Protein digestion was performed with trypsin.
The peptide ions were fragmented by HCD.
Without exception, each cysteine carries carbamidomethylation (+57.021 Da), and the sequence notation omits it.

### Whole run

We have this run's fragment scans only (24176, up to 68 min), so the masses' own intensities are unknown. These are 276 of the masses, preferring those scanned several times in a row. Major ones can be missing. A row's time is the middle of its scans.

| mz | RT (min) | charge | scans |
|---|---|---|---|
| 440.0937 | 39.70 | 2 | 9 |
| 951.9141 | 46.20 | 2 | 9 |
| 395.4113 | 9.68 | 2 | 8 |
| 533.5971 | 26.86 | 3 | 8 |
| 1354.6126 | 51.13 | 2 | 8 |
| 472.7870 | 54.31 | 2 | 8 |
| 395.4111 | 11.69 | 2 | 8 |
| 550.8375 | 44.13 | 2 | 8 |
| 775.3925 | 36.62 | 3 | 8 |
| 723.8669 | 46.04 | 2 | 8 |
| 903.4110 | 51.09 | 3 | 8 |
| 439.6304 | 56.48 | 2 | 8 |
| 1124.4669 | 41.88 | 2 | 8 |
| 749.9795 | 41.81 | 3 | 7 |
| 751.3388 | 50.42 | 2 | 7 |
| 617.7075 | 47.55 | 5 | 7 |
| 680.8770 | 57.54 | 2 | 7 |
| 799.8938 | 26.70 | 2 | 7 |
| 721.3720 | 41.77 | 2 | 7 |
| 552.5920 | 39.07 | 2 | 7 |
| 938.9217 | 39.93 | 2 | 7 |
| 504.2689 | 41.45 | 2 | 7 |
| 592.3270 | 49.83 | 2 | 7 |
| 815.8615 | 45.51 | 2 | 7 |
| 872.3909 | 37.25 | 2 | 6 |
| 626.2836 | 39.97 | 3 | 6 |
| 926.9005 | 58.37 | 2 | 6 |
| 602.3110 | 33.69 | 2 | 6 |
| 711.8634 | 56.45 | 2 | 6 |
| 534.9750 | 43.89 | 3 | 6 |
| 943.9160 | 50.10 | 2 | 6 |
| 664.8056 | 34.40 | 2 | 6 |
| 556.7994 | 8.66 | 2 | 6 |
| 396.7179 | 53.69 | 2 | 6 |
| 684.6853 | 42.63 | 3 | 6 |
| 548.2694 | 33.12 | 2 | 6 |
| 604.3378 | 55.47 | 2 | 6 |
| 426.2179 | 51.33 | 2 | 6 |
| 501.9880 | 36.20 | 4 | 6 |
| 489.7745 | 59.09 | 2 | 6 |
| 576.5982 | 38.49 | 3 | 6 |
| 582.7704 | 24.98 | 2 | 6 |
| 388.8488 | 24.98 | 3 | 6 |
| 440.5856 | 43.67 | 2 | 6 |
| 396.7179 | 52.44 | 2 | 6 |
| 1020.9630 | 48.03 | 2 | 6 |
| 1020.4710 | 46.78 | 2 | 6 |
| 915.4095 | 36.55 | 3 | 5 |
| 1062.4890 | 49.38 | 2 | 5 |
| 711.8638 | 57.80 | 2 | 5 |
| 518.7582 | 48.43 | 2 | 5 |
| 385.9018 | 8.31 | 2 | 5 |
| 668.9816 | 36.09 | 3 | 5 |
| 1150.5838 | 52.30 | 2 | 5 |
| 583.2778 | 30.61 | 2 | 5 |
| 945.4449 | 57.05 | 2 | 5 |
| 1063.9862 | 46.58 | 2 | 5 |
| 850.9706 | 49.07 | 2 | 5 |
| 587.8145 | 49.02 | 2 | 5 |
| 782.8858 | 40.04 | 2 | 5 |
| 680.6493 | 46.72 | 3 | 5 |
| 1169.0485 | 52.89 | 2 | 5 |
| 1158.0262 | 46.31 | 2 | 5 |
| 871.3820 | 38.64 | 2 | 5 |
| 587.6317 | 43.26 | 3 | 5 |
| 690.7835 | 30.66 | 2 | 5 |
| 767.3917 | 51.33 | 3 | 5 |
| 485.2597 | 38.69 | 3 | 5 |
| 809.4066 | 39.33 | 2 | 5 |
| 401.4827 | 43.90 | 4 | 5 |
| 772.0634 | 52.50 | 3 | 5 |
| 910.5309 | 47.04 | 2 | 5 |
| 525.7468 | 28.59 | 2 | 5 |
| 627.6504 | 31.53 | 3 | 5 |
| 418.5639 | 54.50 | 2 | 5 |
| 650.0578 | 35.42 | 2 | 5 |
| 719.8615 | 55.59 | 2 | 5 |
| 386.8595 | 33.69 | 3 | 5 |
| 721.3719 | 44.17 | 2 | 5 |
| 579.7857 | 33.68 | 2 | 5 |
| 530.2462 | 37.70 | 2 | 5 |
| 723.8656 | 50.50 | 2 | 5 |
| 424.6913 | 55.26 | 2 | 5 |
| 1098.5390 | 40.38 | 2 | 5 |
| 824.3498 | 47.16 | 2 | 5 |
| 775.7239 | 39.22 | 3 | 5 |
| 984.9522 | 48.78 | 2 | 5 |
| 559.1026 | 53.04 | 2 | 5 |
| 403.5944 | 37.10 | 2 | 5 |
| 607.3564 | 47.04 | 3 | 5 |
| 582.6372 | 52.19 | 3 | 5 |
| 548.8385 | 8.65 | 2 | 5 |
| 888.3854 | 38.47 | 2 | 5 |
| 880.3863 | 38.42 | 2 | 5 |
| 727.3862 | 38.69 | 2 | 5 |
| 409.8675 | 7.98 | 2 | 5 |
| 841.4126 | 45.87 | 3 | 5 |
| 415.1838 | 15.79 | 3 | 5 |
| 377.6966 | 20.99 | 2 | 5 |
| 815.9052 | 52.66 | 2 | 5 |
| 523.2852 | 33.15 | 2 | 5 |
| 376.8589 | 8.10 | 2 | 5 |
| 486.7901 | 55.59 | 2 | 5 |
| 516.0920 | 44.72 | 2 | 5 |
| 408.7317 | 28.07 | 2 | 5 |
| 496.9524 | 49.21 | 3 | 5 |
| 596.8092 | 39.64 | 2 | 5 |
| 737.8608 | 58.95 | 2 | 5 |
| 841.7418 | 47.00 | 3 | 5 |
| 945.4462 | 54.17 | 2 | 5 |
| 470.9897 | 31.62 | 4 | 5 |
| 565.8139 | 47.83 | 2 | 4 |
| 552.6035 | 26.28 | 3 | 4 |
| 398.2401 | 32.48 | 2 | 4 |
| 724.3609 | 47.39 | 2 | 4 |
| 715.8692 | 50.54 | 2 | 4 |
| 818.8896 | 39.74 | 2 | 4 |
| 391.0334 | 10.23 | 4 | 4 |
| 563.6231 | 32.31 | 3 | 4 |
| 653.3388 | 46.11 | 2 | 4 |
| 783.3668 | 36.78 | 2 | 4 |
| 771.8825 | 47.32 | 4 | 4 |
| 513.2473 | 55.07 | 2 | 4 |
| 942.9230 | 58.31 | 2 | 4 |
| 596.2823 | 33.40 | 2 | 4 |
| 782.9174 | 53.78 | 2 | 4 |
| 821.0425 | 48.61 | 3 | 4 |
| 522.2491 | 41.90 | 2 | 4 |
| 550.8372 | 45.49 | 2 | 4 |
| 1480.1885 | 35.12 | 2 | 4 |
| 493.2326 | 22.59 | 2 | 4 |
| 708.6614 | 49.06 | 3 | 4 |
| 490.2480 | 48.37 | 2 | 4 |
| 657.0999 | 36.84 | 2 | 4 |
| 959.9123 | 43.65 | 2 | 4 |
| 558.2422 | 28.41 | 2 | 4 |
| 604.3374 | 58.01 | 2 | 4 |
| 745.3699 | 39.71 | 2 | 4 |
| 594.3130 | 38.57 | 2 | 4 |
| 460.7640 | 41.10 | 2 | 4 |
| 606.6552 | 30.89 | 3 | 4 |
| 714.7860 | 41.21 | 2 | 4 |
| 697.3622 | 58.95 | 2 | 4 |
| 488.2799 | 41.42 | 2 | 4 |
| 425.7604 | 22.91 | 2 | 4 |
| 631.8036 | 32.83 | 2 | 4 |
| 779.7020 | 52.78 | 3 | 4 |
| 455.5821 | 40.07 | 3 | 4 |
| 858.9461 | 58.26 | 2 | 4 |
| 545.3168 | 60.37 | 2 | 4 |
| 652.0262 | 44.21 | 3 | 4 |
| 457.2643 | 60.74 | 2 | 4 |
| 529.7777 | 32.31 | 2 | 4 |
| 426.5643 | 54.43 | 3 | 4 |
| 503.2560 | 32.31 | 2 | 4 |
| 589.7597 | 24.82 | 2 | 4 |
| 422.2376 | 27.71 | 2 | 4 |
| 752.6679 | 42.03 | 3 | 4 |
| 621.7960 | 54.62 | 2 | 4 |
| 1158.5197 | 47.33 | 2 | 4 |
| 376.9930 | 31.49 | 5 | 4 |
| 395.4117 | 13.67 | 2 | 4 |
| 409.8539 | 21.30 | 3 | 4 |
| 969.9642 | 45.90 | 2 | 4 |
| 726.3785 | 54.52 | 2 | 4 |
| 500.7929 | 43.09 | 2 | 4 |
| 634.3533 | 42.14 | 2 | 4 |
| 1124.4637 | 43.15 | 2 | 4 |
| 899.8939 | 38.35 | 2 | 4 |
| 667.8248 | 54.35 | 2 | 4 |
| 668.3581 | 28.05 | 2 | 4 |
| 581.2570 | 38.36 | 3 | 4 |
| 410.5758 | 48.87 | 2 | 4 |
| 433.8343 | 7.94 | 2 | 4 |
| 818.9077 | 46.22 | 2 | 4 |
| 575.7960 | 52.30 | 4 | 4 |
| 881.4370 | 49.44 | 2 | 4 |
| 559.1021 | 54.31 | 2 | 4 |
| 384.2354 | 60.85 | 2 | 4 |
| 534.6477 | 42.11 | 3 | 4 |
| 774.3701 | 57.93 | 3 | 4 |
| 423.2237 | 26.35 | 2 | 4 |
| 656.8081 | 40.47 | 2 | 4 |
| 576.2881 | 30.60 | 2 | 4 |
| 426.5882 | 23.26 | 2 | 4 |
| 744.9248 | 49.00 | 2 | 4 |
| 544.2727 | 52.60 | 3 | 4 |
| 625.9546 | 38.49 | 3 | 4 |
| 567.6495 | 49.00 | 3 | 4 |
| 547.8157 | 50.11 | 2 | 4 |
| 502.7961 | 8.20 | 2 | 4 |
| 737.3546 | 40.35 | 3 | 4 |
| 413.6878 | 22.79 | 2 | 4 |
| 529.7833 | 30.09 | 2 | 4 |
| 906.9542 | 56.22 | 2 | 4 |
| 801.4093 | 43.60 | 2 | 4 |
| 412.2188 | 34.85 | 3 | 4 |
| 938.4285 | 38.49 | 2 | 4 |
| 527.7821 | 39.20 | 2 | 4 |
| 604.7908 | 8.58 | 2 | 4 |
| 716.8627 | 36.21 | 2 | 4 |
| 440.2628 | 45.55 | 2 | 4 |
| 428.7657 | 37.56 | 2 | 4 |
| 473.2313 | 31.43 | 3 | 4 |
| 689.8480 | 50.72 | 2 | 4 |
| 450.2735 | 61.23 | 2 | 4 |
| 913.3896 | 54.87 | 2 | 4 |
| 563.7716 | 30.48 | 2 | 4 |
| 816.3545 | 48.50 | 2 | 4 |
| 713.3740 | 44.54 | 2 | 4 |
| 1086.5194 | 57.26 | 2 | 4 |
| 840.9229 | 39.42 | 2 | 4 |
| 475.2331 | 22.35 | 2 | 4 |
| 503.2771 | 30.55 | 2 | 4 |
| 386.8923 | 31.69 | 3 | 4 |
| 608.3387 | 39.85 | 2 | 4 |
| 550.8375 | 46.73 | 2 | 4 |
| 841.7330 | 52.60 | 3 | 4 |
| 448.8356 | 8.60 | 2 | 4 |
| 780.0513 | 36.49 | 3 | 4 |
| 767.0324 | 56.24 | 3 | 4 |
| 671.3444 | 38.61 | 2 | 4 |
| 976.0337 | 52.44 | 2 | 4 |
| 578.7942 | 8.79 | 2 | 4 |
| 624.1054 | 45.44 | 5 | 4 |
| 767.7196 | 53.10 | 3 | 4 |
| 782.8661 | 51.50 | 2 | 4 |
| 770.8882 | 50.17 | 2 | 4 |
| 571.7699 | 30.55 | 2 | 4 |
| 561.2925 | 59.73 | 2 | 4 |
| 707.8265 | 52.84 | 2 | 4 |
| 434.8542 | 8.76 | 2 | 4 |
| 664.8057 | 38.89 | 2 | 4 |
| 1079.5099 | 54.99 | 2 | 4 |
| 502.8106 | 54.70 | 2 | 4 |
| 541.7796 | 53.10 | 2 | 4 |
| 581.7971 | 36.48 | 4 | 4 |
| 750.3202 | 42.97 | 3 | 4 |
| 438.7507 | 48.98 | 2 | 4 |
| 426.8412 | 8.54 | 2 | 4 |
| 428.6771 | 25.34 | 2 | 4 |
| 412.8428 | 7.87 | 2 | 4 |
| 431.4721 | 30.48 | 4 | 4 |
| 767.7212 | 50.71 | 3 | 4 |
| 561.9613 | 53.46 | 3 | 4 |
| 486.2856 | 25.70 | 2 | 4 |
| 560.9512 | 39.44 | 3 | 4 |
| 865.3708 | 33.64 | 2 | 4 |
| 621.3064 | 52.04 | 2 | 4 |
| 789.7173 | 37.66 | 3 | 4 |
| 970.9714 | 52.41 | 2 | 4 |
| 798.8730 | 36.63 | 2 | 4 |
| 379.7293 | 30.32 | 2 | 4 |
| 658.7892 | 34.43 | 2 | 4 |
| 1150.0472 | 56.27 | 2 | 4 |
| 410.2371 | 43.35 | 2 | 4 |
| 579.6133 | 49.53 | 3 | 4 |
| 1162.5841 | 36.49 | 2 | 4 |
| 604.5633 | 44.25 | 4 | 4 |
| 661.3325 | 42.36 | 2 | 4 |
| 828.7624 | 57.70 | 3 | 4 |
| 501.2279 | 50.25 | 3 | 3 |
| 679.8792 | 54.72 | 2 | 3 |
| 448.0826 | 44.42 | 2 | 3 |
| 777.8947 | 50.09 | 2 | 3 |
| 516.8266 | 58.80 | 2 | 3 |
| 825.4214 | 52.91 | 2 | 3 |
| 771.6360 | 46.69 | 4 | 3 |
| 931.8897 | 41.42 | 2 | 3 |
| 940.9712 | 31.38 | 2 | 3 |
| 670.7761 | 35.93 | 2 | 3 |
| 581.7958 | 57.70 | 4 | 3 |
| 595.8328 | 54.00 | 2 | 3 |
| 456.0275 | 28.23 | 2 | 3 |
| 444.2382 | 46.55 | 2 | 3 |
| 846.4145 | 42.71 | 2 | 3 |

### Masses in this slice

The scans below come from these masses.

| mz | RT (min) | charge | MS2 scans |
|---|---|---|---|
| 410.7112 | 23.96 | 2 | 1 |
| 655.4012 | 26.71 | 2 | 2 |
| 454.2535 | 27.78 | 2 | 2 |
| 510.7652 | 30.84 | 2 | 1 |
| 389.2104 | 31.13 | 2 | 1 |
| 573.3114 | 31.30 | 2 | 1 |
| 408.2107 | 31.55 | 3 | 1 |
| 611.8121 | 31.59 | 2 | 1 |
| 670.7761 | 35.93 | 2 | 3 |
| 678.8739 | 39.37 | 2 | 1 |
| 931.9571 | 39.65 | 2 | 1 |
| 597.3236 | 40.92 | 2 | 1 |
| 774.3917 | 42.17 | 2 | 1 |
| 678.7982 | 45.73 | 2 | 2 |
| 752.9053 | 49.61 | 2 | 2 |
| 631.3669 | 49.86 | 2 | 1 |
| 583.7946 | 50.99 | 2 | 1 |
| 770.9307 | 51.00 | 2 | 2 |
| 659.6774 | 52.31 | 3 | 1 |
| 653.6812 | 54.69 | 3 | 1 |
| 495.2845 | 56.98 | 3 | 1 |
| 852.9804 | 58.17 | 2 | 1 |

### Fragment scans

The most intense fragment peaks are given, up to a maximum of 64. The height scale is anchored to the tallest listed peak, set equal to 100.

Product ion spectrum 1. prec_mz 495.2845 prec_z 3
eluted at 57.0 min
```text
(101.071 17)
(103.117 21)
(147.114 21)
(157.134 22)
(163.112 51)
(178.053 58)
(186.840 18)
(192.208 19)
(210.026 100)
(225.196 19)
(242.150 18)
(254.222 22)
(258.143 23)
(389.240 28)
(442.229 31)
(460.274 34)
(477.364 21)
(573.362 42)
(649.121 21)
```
Leading candidate: IQEAIDQLLALEK (0.99)
Assignments:
- imm Q, 101.071
- y1, 147.114
- b2, 242.150
- y2-H2O, 258.143
- y3, 389.240
- b4, 442.229
- y4, 460.274
- y5, 573.362

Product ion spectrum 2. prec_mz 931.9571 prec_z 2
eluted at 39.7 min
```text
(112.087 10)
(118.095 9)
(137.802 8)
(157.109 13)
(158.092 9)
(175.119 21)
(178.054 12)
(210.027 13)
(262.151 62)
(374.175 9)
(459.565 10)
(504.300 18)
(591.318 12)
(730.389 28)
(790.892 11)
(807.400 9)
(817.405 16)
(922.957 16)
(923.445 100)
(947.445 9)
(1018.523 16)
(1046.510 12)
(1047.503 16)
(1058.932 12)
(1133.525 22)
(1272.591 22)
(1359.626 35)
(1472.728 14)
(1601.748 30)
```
Leading candidate: RYALPEGCVPETVESR (0.99)
Assignments:
- imm R-NH3, 112.087
- y1-H2O, 157.109
- y1-NH3, 158.092
- y1, 175.119
- y2, 262.151
- b4, 504.300
- y5, 591.318
- b6, 730.389
- y7, 817.405
- precursor-H2O++, 922.957
- precursor-NH3++, 923.445
- b8, 947.445
- b9, 1046.510
- y10, 1133.525
- b11, 1272.591
- y12, 1359.626
- b13, 1472.728
- b14, 1601.748

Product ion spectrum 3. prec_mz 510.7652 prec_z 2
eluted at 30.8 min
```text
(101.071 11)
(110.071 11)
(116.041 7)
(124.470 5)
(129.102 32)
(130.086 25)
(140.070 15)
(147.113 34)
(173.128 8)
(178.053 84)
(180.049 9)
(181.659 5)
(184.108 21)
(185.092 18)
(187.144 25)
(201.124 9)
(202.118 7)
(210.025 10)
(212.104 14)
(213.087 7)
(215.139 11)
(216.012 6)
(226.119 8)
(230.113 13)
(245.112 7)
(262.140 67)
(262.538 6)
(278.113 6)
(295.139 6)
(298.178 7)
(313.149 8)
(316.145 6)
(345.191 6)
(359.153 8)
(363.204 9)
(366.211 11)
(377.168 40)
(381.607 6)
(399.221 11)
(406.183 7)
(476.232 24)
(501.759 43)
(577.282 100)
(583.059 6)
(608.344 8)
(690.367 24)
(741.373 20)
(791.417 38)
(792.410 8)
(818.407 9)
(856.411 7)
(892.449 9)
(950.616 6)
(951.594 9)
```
Leading candidate: QTTITVDDK (0.99)
Assignments:
- a1, 101.071
- y1-H2O, 129.102
- y1-NH3, 130.086
- y1, 147.113
- int. TV-CO, 173.128
- int. TI-CO, 187.144
- int. TV, 201.124
- a2, 202.118
- b2-H2O, 212.104
- b2-NH3, 213.087
- int. TI, 215.139
- b2, 230.113
- y2-NH3, 245.112
- y2, 262.140
- b3-H2O, 313.149
- y3-H2O, 359.153
- y3, 377.168
- y4, 476.232
- precursor-H2O++, 501.759
- y5, 577.282
- y6, 690.367
- b7-H2O, 741.373
- y7, 791.417
- b8-H2O, 856.411

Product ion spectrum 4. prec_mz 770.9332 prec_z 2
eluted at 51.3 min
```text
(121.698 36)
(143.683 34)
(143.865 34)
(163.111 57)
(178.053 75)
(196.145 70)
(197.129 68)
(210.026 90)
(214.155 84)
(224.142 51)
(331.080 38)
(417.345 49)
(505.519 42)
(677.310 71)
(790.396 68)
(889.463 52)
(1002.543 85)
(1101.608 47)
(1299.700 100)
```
Leading candidate: QLPTVLVLSEGQEK (0.90)
Assignments:
- a2, 214.155
- b2-H2O, 224.142
- y6, 677.310
- y7, 790.396
- y8, 889.463
- y9, 1002.543
- y10, 1101.608
- y12, 1299.700

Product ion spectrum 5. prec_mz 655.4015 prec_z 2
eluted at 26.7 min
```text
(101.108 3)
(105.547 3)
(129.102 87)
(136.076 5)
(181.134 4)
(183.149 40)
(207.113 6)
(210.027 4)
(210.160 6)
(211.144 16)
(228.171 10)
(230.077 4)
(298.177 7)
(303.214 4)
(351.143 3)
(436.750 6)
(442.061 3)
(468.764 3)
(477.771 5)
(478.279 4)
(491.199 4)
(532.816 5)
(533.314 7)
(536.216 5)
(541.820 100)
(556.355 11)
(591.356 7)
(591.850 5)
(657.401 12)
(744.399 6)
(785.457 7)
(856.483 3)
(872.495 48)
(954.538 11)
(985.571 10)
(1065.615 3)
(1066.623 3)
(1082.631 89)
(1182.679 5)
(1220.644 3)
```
Leading candidate: KVPISQTGPVRK (0.99)
Assignments:
- a1, 101.108
- y1-H2O, 129.102
- b2-H2O, 210.160
- b2-NH3, 211.144
- b2, 228.171
- int. PIS, 298.177
- y2, 303.214
- y8++, 436.750
- y10-H2O++, 532.816
- y10-H2O++ isotope, 533.314
- y10++, 541.820
- y5, 556.355
- y11++, 591.356
- y6, 657.401
- y7, 785.457
- y8, 872.495
- y9, 985.571
- y10-NH3, 1065.615
- y10-NH3 isotope, 1066.623
- y10, 1082.631

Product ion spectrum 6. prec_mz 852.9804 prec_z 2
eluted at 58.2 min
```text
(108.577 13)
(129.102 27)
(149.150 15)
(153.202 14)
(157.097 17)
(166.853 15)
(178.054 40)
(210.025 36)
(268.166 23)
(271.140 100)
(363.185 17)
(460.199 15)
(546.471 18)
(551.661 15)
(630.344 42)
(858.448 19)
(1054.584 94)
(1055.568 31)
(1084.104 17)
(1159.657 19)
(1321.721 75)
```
Leading candidate: GVNLPGLPVDLPAVSEK (0.70); GVNLPGIPVDLPAVSEK (0.20)
Assignments for the leading candidate:
- a2, 129.102
- b2, 157.097
- int. LPG, 268.166
- b3, 271.140
- y3, 363.185
- y6, 630.344
- y8, 858.448
- y10, 1054.584
- y13, 1321.721

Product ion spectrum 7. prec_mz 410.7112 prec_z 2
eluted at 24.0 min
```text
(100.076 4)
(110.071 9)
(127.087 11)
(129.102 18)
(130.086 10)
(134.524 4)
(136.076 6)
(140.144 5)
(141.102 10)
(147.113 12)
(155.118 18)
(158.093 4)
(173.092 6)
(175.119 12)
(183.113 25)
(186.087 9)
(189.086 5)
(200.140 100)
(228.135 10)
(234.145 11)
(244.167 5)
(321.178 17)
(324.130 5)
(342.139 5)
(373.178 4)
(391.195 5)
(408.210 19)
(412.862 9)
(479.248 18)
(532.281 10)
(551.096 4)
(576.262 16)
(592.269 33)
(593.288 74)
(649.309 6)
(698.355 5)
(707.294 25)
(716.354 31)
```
Leading candidate: NINASSSK (0.98)
Assignments:
- y1-H2O, 129.102
- y1-NH3, 130.086
- y1, 147.113
- int. NA-CO, 158.093
- int. NA, 186.087
- a2, 200.140
- b2, 228.135
- y2, 234.145
- y3, 321.178
- y4, 408.210
- y5, 479.248
- y6-NH3, 576.262
- y6, 593.288

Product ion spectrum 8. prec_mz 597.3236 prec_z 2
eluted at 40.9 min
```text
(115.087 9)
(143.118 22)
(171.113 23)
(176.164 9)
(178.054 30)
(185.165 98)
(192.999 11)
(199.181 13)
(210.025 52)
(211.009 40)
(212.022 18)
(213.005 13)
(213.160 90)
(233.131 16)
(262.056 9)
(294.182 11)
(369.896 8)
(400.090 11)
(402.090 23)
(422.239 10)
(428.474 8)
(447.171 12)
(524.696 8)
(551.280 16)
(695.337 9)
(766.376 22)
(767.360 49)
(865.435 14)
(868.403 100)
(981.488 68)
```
Leading candidate: VLITSEEQFK (0.99)
Assignments:
- a2, 185.165
- b2, 213.160
- y2, 294.182
- y3, 422.239
- int. TSEE, 447.171
- y4, 551.280
- y6, 767.360
- y7, 868.403
- y8, 981.488

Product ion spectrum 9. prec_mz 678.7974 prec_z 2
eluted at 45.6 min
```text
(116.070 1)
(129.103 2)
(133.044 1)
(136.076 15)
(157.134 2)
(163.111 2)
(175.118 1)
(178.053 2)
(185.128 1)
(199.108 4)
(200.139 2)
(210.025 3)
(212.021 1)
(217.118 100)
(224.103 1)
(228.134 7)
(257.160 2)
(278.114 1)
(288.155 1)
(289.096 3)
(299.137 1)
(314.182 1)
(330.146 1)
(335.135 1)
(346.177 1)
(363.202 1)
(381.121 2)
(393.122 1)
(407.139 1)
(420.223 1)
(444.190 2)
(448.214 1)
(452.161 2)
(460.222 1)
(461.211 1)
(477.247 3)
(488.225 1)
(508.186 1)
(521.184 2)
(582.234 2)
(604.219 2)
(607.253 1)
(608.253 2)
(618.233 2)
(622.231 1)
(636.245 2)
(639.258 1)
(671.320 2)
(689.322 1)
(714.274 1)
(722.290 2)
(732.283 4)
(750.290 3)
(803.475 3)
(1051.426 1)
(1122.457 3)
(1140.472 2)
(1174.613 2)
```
Leading candidate: GGLYGGPSYCGAPT (0.80)
Assignments:
- imm C(cam), 133.044
- imm Y, 136.076
- y2-H2O, 199.108
- a3, 200.139
- y2, 217.118
- b3, 228.134
- int. YGG, 278.114
- y3, 288.155
- int. CGA, 289.096
- int. YCG, 381.121
- a5, 420.223
- b5, 448.214
- int. YCGA, 452.161
- int. PSYC, 508.186
- int. PSYCGA, 636.245
- b8-H2O, 671.320
- b8, 689.322
- b11-H2O, 1051.426
- b12-H2O, 1122.457
- b12, 1140.472

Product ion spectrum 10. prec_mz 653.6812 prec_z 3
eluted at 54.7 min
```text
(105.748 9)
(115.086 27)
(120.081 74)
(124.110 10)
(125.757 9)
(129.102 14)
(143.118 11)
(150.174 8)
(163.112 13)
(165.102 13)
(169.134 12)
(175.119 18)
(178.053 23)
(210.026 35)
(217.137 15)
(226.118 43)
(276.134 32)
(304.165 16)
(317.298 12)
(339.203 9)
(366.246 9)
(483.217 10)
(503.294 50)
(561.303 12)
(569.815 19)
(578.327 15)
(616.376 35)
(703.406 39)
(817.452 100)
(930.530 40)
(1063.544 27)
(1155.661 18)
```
Leading candidate: GVFQGISDPQINSLSQLR (0.90)
Assignments:
- imm F, 120.081
- a2, 129.102
- y1, 175.119
- int. PQ, 226.118
- int. FQ, 276.134
- b3, 304.165
- int. PQI, 339.203
- y4, 503.294
- y10-NH3++, 569.815
- y10++, 578.327
- y5, 616.376
- y6, 703.406
- y7, 817.452
- y8, 930.530

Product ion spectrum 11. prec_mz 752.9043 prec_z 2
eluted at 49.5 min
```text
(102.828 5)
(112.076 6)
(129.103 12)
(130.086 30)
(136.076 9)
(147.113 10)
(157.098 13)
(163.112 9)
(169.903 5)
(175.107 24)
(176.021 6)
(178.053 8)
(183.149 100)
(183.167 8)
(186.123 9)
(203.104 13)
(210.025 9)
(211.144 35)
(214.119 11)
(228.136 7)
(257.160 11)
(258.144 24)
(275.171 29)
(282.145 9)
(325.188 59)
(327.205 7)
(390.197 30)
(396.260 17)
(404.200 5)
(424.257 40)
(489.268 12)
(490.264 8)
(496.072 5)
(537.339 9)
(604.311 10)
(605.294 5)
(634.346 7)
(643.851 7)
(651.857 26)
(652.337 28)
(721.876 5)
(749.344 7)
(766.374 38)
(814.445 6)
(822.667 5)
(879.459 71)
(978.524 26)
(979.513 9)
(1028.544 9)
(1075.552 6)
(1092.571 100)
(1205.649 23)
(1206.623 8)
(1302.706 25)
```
Leading candidate: TTPINVINYVDQK (0.99)
Assignments:
- y1-H2O, 129.103
- y1-NH3, 130.086
- imm Y, 136.076
- y1, 147.113
- a2, 175.107
- int. PI-CO, 183.149
- int. NV-CO, 186.123
- b2, 203.104
- int. PI, 211.144
- int. NV, 214.119
- int. IN, 228.136
- y2-H2O, 257.160
- y2-NH3, 258.144
- y2, 275.171
- b3-H2O, 282.145
- int. PIN, 325.188
- int. INV, 327.205
- y3, 390.197
- int. PINV, 424.257
- y4, 489.268
- int. VINY, 490.264
- int. PINVI, 537.339
- y11++, 651.857
- y5, 652.337
- y6-NH3, 749.344
- y6, 766.374
- y7, 879.459
- y8, 978.524
- y9-NH3, 1075.552
- y9, 1092.571
- y10, 1205.649
- y11, 1302.706

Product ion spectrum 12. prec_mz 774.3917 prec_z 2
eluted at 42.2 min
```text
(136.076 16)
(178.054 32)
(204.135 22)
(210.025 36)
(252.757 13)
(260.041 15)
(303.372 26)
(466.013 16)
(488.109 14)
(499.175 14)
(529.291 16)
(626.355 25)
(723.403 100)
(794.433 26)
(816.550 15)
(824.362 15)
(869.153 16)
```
Leading candidate: VAEQYYAPPPDLGK (0.90)
Assignments:
- imm Y, 136.076
- y2, 204.135
- y5, 529.291
- y6, 626.355
- y7, 723.403
- y8, 794.433

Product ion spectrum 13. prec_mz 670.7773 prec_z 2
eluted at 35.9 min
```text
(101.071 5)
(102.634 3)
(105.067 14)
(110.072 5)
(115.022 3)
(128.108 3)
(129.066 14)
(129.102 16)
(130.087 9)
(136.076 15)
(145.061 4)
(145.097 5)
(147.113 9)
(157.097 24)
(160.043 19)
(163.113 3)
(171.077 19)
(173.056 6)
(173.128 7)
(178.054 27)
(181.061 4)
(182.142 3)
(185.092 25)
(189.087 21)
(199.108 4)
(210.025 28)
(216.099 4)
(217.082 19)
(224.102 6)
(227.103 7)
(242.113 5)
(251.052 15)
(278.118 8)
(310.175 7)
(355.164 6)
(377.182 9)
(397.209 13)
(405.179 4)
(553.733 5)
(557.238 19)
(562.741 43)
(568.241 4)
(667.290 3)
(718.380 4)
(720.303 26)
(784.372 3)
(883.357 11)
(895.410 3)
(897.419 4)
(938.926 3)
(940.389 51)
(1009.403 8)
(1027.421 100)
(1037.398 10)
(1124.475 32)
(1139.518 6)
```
Leading candidate: TDPSGYYCSYK (0.99)
Assignments:
- y1-H2O, 129.102
- y1-NH3, 130.087
- imm Y, 136.076
- int. SG, 145.061
- y1, 147.113
- int. PS-CO, 157.097
- int. PS, 185.092
- a2, 189.087
- b2, 217.082
- int. PSG-H2O, 224.102
- int. PSG, 242.113
- y2, 310.175
- y3, 397.209
- int. PSGY, 405.179
- y9-H2O++, 553.733
- y4, 557.238
- y9++, 562.741
- int. PSGYY, 568.241
- y5, 720.303
- y7, 940.389
- y8-H2O, 1009.403
- y8, 1027.421
- y9, 1124.475

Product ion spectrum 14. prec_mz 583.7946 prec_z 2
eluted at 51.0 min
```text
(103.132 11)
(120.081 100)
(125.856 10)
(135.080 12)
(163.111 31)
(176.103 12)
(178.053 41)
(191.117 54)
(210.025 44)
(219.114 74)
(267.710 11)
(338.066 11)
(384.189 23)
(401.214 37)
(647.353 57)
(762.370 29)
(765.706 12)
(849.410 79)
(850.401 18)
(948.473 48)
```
Leading candidate: FAVSDFVPER (0.99)
Assignments:
- imm F, 120.081
- a2, 191.117
- b2, 219.114
- y3-NH3, 384.189
- y3, 401.214
- y5, 647.353
- y6, 762.370
- y7, 849.410
- y8, 948.473

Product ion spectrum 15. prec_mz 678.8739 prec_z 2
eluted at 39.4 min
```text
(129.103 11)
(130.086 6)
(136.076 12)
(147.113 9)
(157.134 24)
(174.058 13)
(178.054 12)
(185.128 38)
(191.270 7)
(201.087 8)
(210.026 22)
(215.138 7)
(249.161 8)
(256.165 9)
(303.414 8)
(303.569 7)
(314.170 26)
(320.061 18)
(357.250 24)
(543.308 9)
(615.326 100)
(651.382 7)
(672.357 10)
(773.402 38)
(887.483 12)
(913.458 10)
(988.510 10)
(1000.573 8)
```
Leading candidate: LAELRTEGEPIK with an M+1 precursor (0.90)
Assignments:
- y1-H2O, 129.103
- y1-NH3, 130.086
- y1, 147.113
- a2, 157.134
- b2, 185.128
- b3, 314.170
- y3, 357.250
- y5, 543.308
- y6, 672.357
- y7, 773.402

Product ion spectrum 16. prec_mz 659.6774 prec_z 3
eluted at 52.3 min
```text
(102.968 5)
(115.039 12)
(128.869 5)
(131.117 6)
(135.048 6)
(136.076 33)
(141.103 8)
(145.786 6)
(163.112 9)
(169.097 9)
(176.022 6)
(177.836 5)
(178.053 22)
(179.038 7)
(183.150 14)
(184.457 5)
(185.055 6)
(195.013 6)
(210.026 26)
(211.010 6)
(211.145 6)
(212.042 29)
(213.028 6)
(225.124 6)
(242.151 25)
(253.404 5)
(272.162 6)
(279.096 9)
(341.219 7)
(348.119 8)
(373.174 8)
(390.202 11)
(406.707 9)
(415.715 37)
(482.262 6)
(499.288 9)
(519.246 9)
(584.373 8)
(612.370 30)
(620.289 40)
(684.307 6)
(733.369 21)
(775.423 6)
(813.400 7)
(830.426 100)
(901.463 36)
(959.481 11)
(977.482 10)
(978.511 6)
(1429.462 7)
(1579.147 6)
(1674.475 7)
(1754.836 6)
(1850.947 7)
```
Leading candidate: IQVTGIYDSVAPLTENEK (0.99)
Assignments:
- imm Y, 136.076
- int. AP-CO, 141.103
- int. AP, 169.097
- int. PL-CO, 183.150
- int. PL, 211.145
- b2-NH3, 225.124
- b2, 242.151
- int. TGI, 272.162
- int. YD, 279.096
- b3, 341.219
- y3-NH3, 373.174
- y3, 390.202
- y7-H2O++, 406.707
- y7++, 415.715
- b5-NH3, 482.262
- b5, 499.288
- y4, 519.246
- a6, 584.373
- b6, 612.370
- y5, 620.289
- y6, 733.369
- b7, 775.423
- y7-NH3, 813.400
- y7, 830.426
- y8, 901.463
- b9-H2O, 959.481
- b9, 977.482

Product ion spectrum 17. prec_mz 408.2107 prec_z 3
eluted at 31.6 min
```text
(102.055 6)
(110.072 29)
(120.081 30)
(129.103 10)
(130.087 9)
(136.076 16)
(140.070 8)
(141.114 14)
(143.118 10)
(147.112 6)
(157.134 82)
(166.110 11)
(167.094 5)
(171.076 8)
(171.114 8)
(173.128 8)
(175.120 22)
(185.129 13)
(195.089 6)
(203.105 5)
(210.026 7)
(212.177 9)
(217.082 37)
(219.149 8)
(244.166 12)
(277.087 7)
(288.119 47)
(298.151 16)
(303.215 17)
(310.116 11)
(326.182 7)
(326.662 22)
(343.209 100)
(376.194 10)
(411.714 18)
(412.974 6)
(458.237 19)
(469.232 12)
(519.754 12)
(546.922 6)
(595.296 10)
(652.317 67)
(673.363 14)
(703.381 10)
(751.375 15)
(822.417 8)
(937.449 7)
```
Leading candidate: ALTDAVGHDPAR (0.99)
Assignments:
- imm H, 110.072
- int. AV-CO, 143.118
- a2, 157.134
- int. GH-CO, 167.094
- int. AV, 171.114
- y1, 175.120
- b2, 185.129
- int. GH, 195.089
- int. TD, 217.082
- int. TDA, 288.119
- y5++, 298.151
- int. GHD, 310.116
- y3-NH3, 326.182
- y6++, 326.662
- y3, 343.209
- y7++, 376.194
- y8++, 411.714
- y4, 458.237
- y9++, 469.232
- y10++, 519.754
- y5, 595.296
- y6, 652.317
- y8, 822.417
- y9, 937.449

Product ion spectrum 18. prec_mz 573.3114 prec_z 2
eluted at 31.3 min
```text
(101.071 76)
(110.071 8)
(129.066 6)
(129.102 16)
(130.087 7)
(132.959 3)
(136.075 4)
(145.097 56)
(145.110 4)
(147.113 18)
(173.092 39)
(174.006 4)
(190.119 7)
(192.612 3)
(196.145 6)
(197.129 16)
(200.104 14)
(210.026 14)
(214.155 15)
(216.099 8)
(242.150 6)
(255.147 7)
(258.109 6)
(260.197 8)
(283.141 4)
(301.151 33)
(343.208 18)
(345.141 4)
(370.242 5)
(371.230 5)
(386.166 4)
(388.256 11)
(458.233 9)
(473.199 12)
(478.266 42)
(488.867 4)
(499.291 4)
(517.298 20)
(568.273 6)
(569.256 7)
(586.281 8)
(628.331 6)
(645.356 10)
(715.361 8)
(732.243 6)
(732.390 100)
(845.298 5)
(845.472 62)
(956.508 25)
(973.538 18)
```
Leading candidate: TAQISQEQLK (0.99)
Assignments:
- imm Q, 101.071
- y1-H2O, 129.102
- y1-NH3, 130.087
- a2, 145.097
- y1, 147.113
- b2, 173.092
- int. AQ, 200.104
- int. QI-CO, 214.155
- int. SQ, 216.099
- int. QI, 242.150
- int. QE, 258.109
- y2, 260.197
- b3-H2O, 283.141
- b3, 301.151
- int. SQE, 345.141
- y3-NH3, 371.230
- int. QEQ, 386.166
- y3, 388.256
- int. SQEQ, 473.199
- y8-H2O++, 478.266
- y4-H2O, 499.291
- y4, 517.298
- y5-NH3, 628.331
- y5, 645.356
- y6-NH3, 715.361
- y6, 732.390
- y7, 845.472
- y8-NH3, 956.508
- y8, 973.538

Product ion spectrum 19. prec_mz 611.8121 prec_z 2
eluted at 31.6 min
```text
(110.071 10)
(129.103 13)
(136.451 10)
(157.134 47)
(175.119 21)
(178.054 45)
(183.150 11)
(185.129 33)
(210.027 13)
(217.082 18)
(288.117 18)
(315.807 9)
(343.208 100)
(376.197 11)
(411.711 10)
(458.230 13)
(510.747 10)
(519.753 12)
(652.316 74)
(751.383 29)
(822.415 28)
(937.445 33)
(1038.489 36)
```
The same neutral mass as scan 17, in a different charge state and at about the same time. The peaks in common include that scan's y3, y4, y6, y7++, y8, y8++, y9 and y10++.
Leading candidate: ALTDAVGHDPAR (0.99)
Assignments:
- imm H, 110.071
- a2, 157.134
- y1, 175.119
- b2, 185.129
- int. TD, 217.082
- int. TDA, 288.117
- y3, 343.208
- y7++, 376.197
- y8++, 411.711
- y4, 458.230
- y10-H2O++, 510.747
- y10++, 519.753
- y6, 652.316
- y7, 751.383
- y8, 822.415
- y9, 937.445
- y10, 1038.489

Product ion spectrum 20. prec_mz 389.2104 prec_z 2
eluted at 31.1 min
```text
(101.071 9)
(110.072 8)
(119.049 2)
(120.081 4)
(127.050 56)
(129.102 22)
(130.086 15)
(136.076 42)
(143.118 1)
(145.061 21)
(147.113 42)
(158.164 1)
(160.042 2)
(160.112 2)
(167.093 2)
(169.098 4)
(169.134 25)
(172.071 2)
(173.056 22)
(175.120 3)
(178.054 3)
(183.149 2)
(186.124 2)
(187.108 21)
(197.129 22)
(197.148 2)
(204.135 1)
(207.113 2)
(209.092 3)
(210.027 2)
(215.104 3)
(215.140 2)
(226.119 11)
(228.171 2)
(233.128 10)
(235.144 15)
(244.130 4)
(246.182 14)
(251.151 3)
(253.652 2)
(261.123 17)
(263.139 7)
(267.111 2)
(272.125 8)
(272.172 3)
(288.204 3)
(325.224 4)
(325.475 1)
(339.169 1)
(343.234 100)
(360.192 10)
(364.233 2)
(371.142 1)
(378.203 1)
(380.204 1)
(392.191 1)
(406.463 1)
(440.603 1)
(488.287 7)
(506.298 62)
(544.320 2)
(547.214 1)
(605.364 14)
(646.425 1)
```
Leading candidate: GDVYPVK (0.98)
Assignments:
- y1-H2O, 129.102
- y1-NH3, 130.086
- imm Y, 136.076
- a2, 145.061
- y1, 147.113
- int. PV-CO, 169.134
- b2, 173.056
- int. DV-CO, 187.108
- int. PV, 197.129
- int. DV, 215.104
- y2-H2O, 228.171
- int. YP-CO, 233.128
- int. VY-CO, 235.144
- a3, 244.130
- y2, 246.182
- y4++, 253.652
- int. YP, 261.123
- int. VY, 263.139
- b3, 272.125
- y3-H2O, 325.224
- y3, 343.234
- int. VYP, 360.192
- precursor-H2O++, 380.204
- y4-H2O, 488.287
- y4, 506.298
- y5, 605.364

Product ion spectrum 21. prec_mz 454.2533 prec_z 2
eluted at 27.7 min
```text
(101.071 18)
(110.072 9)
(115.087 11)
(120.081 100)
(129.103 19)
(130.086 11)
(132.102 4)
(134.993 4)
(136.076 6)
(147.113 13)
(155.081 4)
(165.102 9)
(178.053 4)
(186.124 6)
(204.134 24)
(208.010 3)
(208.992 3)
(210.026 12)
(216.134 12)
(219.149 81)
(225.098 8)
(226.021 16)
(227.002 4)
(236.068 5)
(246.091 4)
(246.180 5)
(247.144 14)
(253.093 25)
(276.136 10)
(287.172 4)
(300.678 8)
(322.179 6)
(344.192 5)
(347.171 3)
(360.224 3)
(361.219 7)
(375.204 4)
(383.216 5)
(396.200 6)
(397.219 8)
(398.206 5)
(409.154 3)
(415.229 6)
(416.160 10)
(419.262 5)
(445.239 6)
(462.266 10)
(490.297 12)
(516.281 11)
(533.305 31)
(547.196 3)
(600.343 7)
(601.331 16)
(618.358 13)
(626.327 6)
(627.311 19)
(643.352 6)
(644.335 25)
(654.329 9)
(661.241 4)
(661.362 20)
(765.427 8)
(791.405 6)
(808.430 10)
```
Leading candidate: VFQATR(+0.98)GK (0.90)
Assignments:
- imm Q, 101.071
- imm F, 120.081
- y1-H2O, 129.103
- y1-NH3, 130.086
- y1, 147.113
- y2-H2O, 186.124
- y2, 204.134
- a2, 219.149
- b2, 247.144
- int. FQ, 276.136
- y6-H2O++, 322.179
- y3-NH3, 344.192
- int. FQA, 347.171
- y3, 361.219
- b3, 375.204
- y4, 462.266
- y5-NH3, 516.281
- y5, 533.305
- y6-H2O, 643.352
- y6-NH3, 644.335
- y6, 661.362
- y7-NH3, 791.405
- y7, 808.430

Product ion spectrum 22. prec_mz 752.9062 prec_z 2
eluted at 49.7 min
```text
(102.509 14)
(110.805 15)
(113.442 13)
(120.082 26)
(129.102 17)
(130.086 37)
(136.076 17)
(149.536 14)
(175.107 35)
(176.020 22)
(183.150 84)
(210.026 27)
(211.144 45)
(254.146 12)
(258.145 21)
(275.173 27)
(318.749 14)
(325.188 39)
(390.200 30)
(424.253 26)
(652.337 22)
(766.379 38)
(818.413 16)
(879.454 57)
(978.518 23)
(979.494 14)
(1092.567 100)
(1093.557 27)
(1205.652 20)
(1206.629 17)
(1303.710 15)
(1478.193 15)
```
The same precursor as scan 11 and at about the same time. Recurring here: that scan's y2, y3, y5, y6, y7, y8, y9 and y10.
Leading candidate: TTPINVINYVDQK (0.99)
Assignments:
- y1-H2O, 129.102
- y1-NH3, 130.086
- imm Y, 136.076
- a2, 175.107
- int. PI-CO, 183.150
- int. PI, 211.144
- y2-NH3, 258.145
- y2, 275.173
- int. PIN, 325.188
- y3, 390.200
- int. PINV, 424.253
- y5, 652.337
- y6, 766.379
- y7, 879.454
- y8, 978.518
- y9, 1092.567
- y10, 1205.652

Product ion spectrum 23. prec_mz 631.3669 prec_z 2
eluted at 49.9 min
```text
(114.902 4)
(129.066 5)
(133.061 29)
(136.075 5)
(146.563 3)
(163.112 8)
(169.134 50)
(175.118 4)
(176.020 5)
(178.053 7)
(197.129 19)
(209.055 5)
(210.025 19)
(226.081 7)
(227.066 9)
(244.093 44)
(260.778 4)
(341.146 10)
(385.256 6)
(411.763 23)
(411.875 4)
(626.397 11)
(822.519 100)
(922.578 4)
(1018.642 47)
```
Leading candidate: DQPVPVLQPLR (0.99)
Assignments:
- int. PV-CO, 169.134
- y1, 175.118
- int. PV, 197.129
- b2-H2O, 226.081
- b2-NH3, 227.066
- b2, 244.093
- b3, 341.146
- y3, 385.256
- y7++, 411.763
- y5, 626.397
- y7, 822.519
- y9, 1018.642

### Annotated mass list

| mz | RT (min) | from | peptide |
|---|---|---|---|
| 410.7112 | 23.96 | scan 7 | NINASSSK |
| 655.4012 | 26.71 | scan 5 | KVPISQTGPVRK |
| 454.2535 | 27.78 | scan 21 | VFQATR(+0.98)GK |
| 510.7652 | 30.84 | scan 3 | QTTITVDDK |
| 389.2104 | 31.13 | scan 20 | GDVYPVK |
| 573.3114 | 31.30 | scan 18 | TAQISQEQLK |
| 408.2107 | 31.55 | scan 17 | ALTDAVGHDPAR |
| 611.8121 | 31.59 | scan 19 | ALTDAVGHDPAR |
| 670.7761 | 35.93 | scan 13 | TDPSGYYCSYK |
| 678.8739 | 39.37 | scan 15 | LAELRTEGEPIK with an M+1 precursor |
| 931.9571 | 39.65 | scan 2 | RYALPEGCVPETVESR |
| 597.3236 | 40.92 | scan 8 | VLITSEEQFK |
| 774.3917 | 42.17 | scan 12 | VAEQYYAPPPDLGK |
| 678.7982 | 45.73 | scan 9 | GGLYGGPSYCGAPT (uncertain) |
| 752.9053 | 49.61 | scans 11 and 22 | TTPINVINYVDQK |
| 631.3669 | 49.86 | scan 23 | DQPVPVLQPLR |
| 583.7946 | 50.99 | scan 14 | FAVSDFVPER |
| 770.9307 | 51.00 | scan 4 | QLPTVLVLSEGQEK |
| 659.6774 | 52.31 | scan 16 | IQVTGIYDSVAPLTENEK |
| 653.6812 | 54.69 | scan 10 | GVFQGISDPQINSLSQLR |
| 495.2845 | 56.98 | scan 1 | IQEAIDQLLALEK |
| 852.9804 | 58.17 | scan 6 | GVNLPGLPVDLPAVSEK (I or L uncertain) |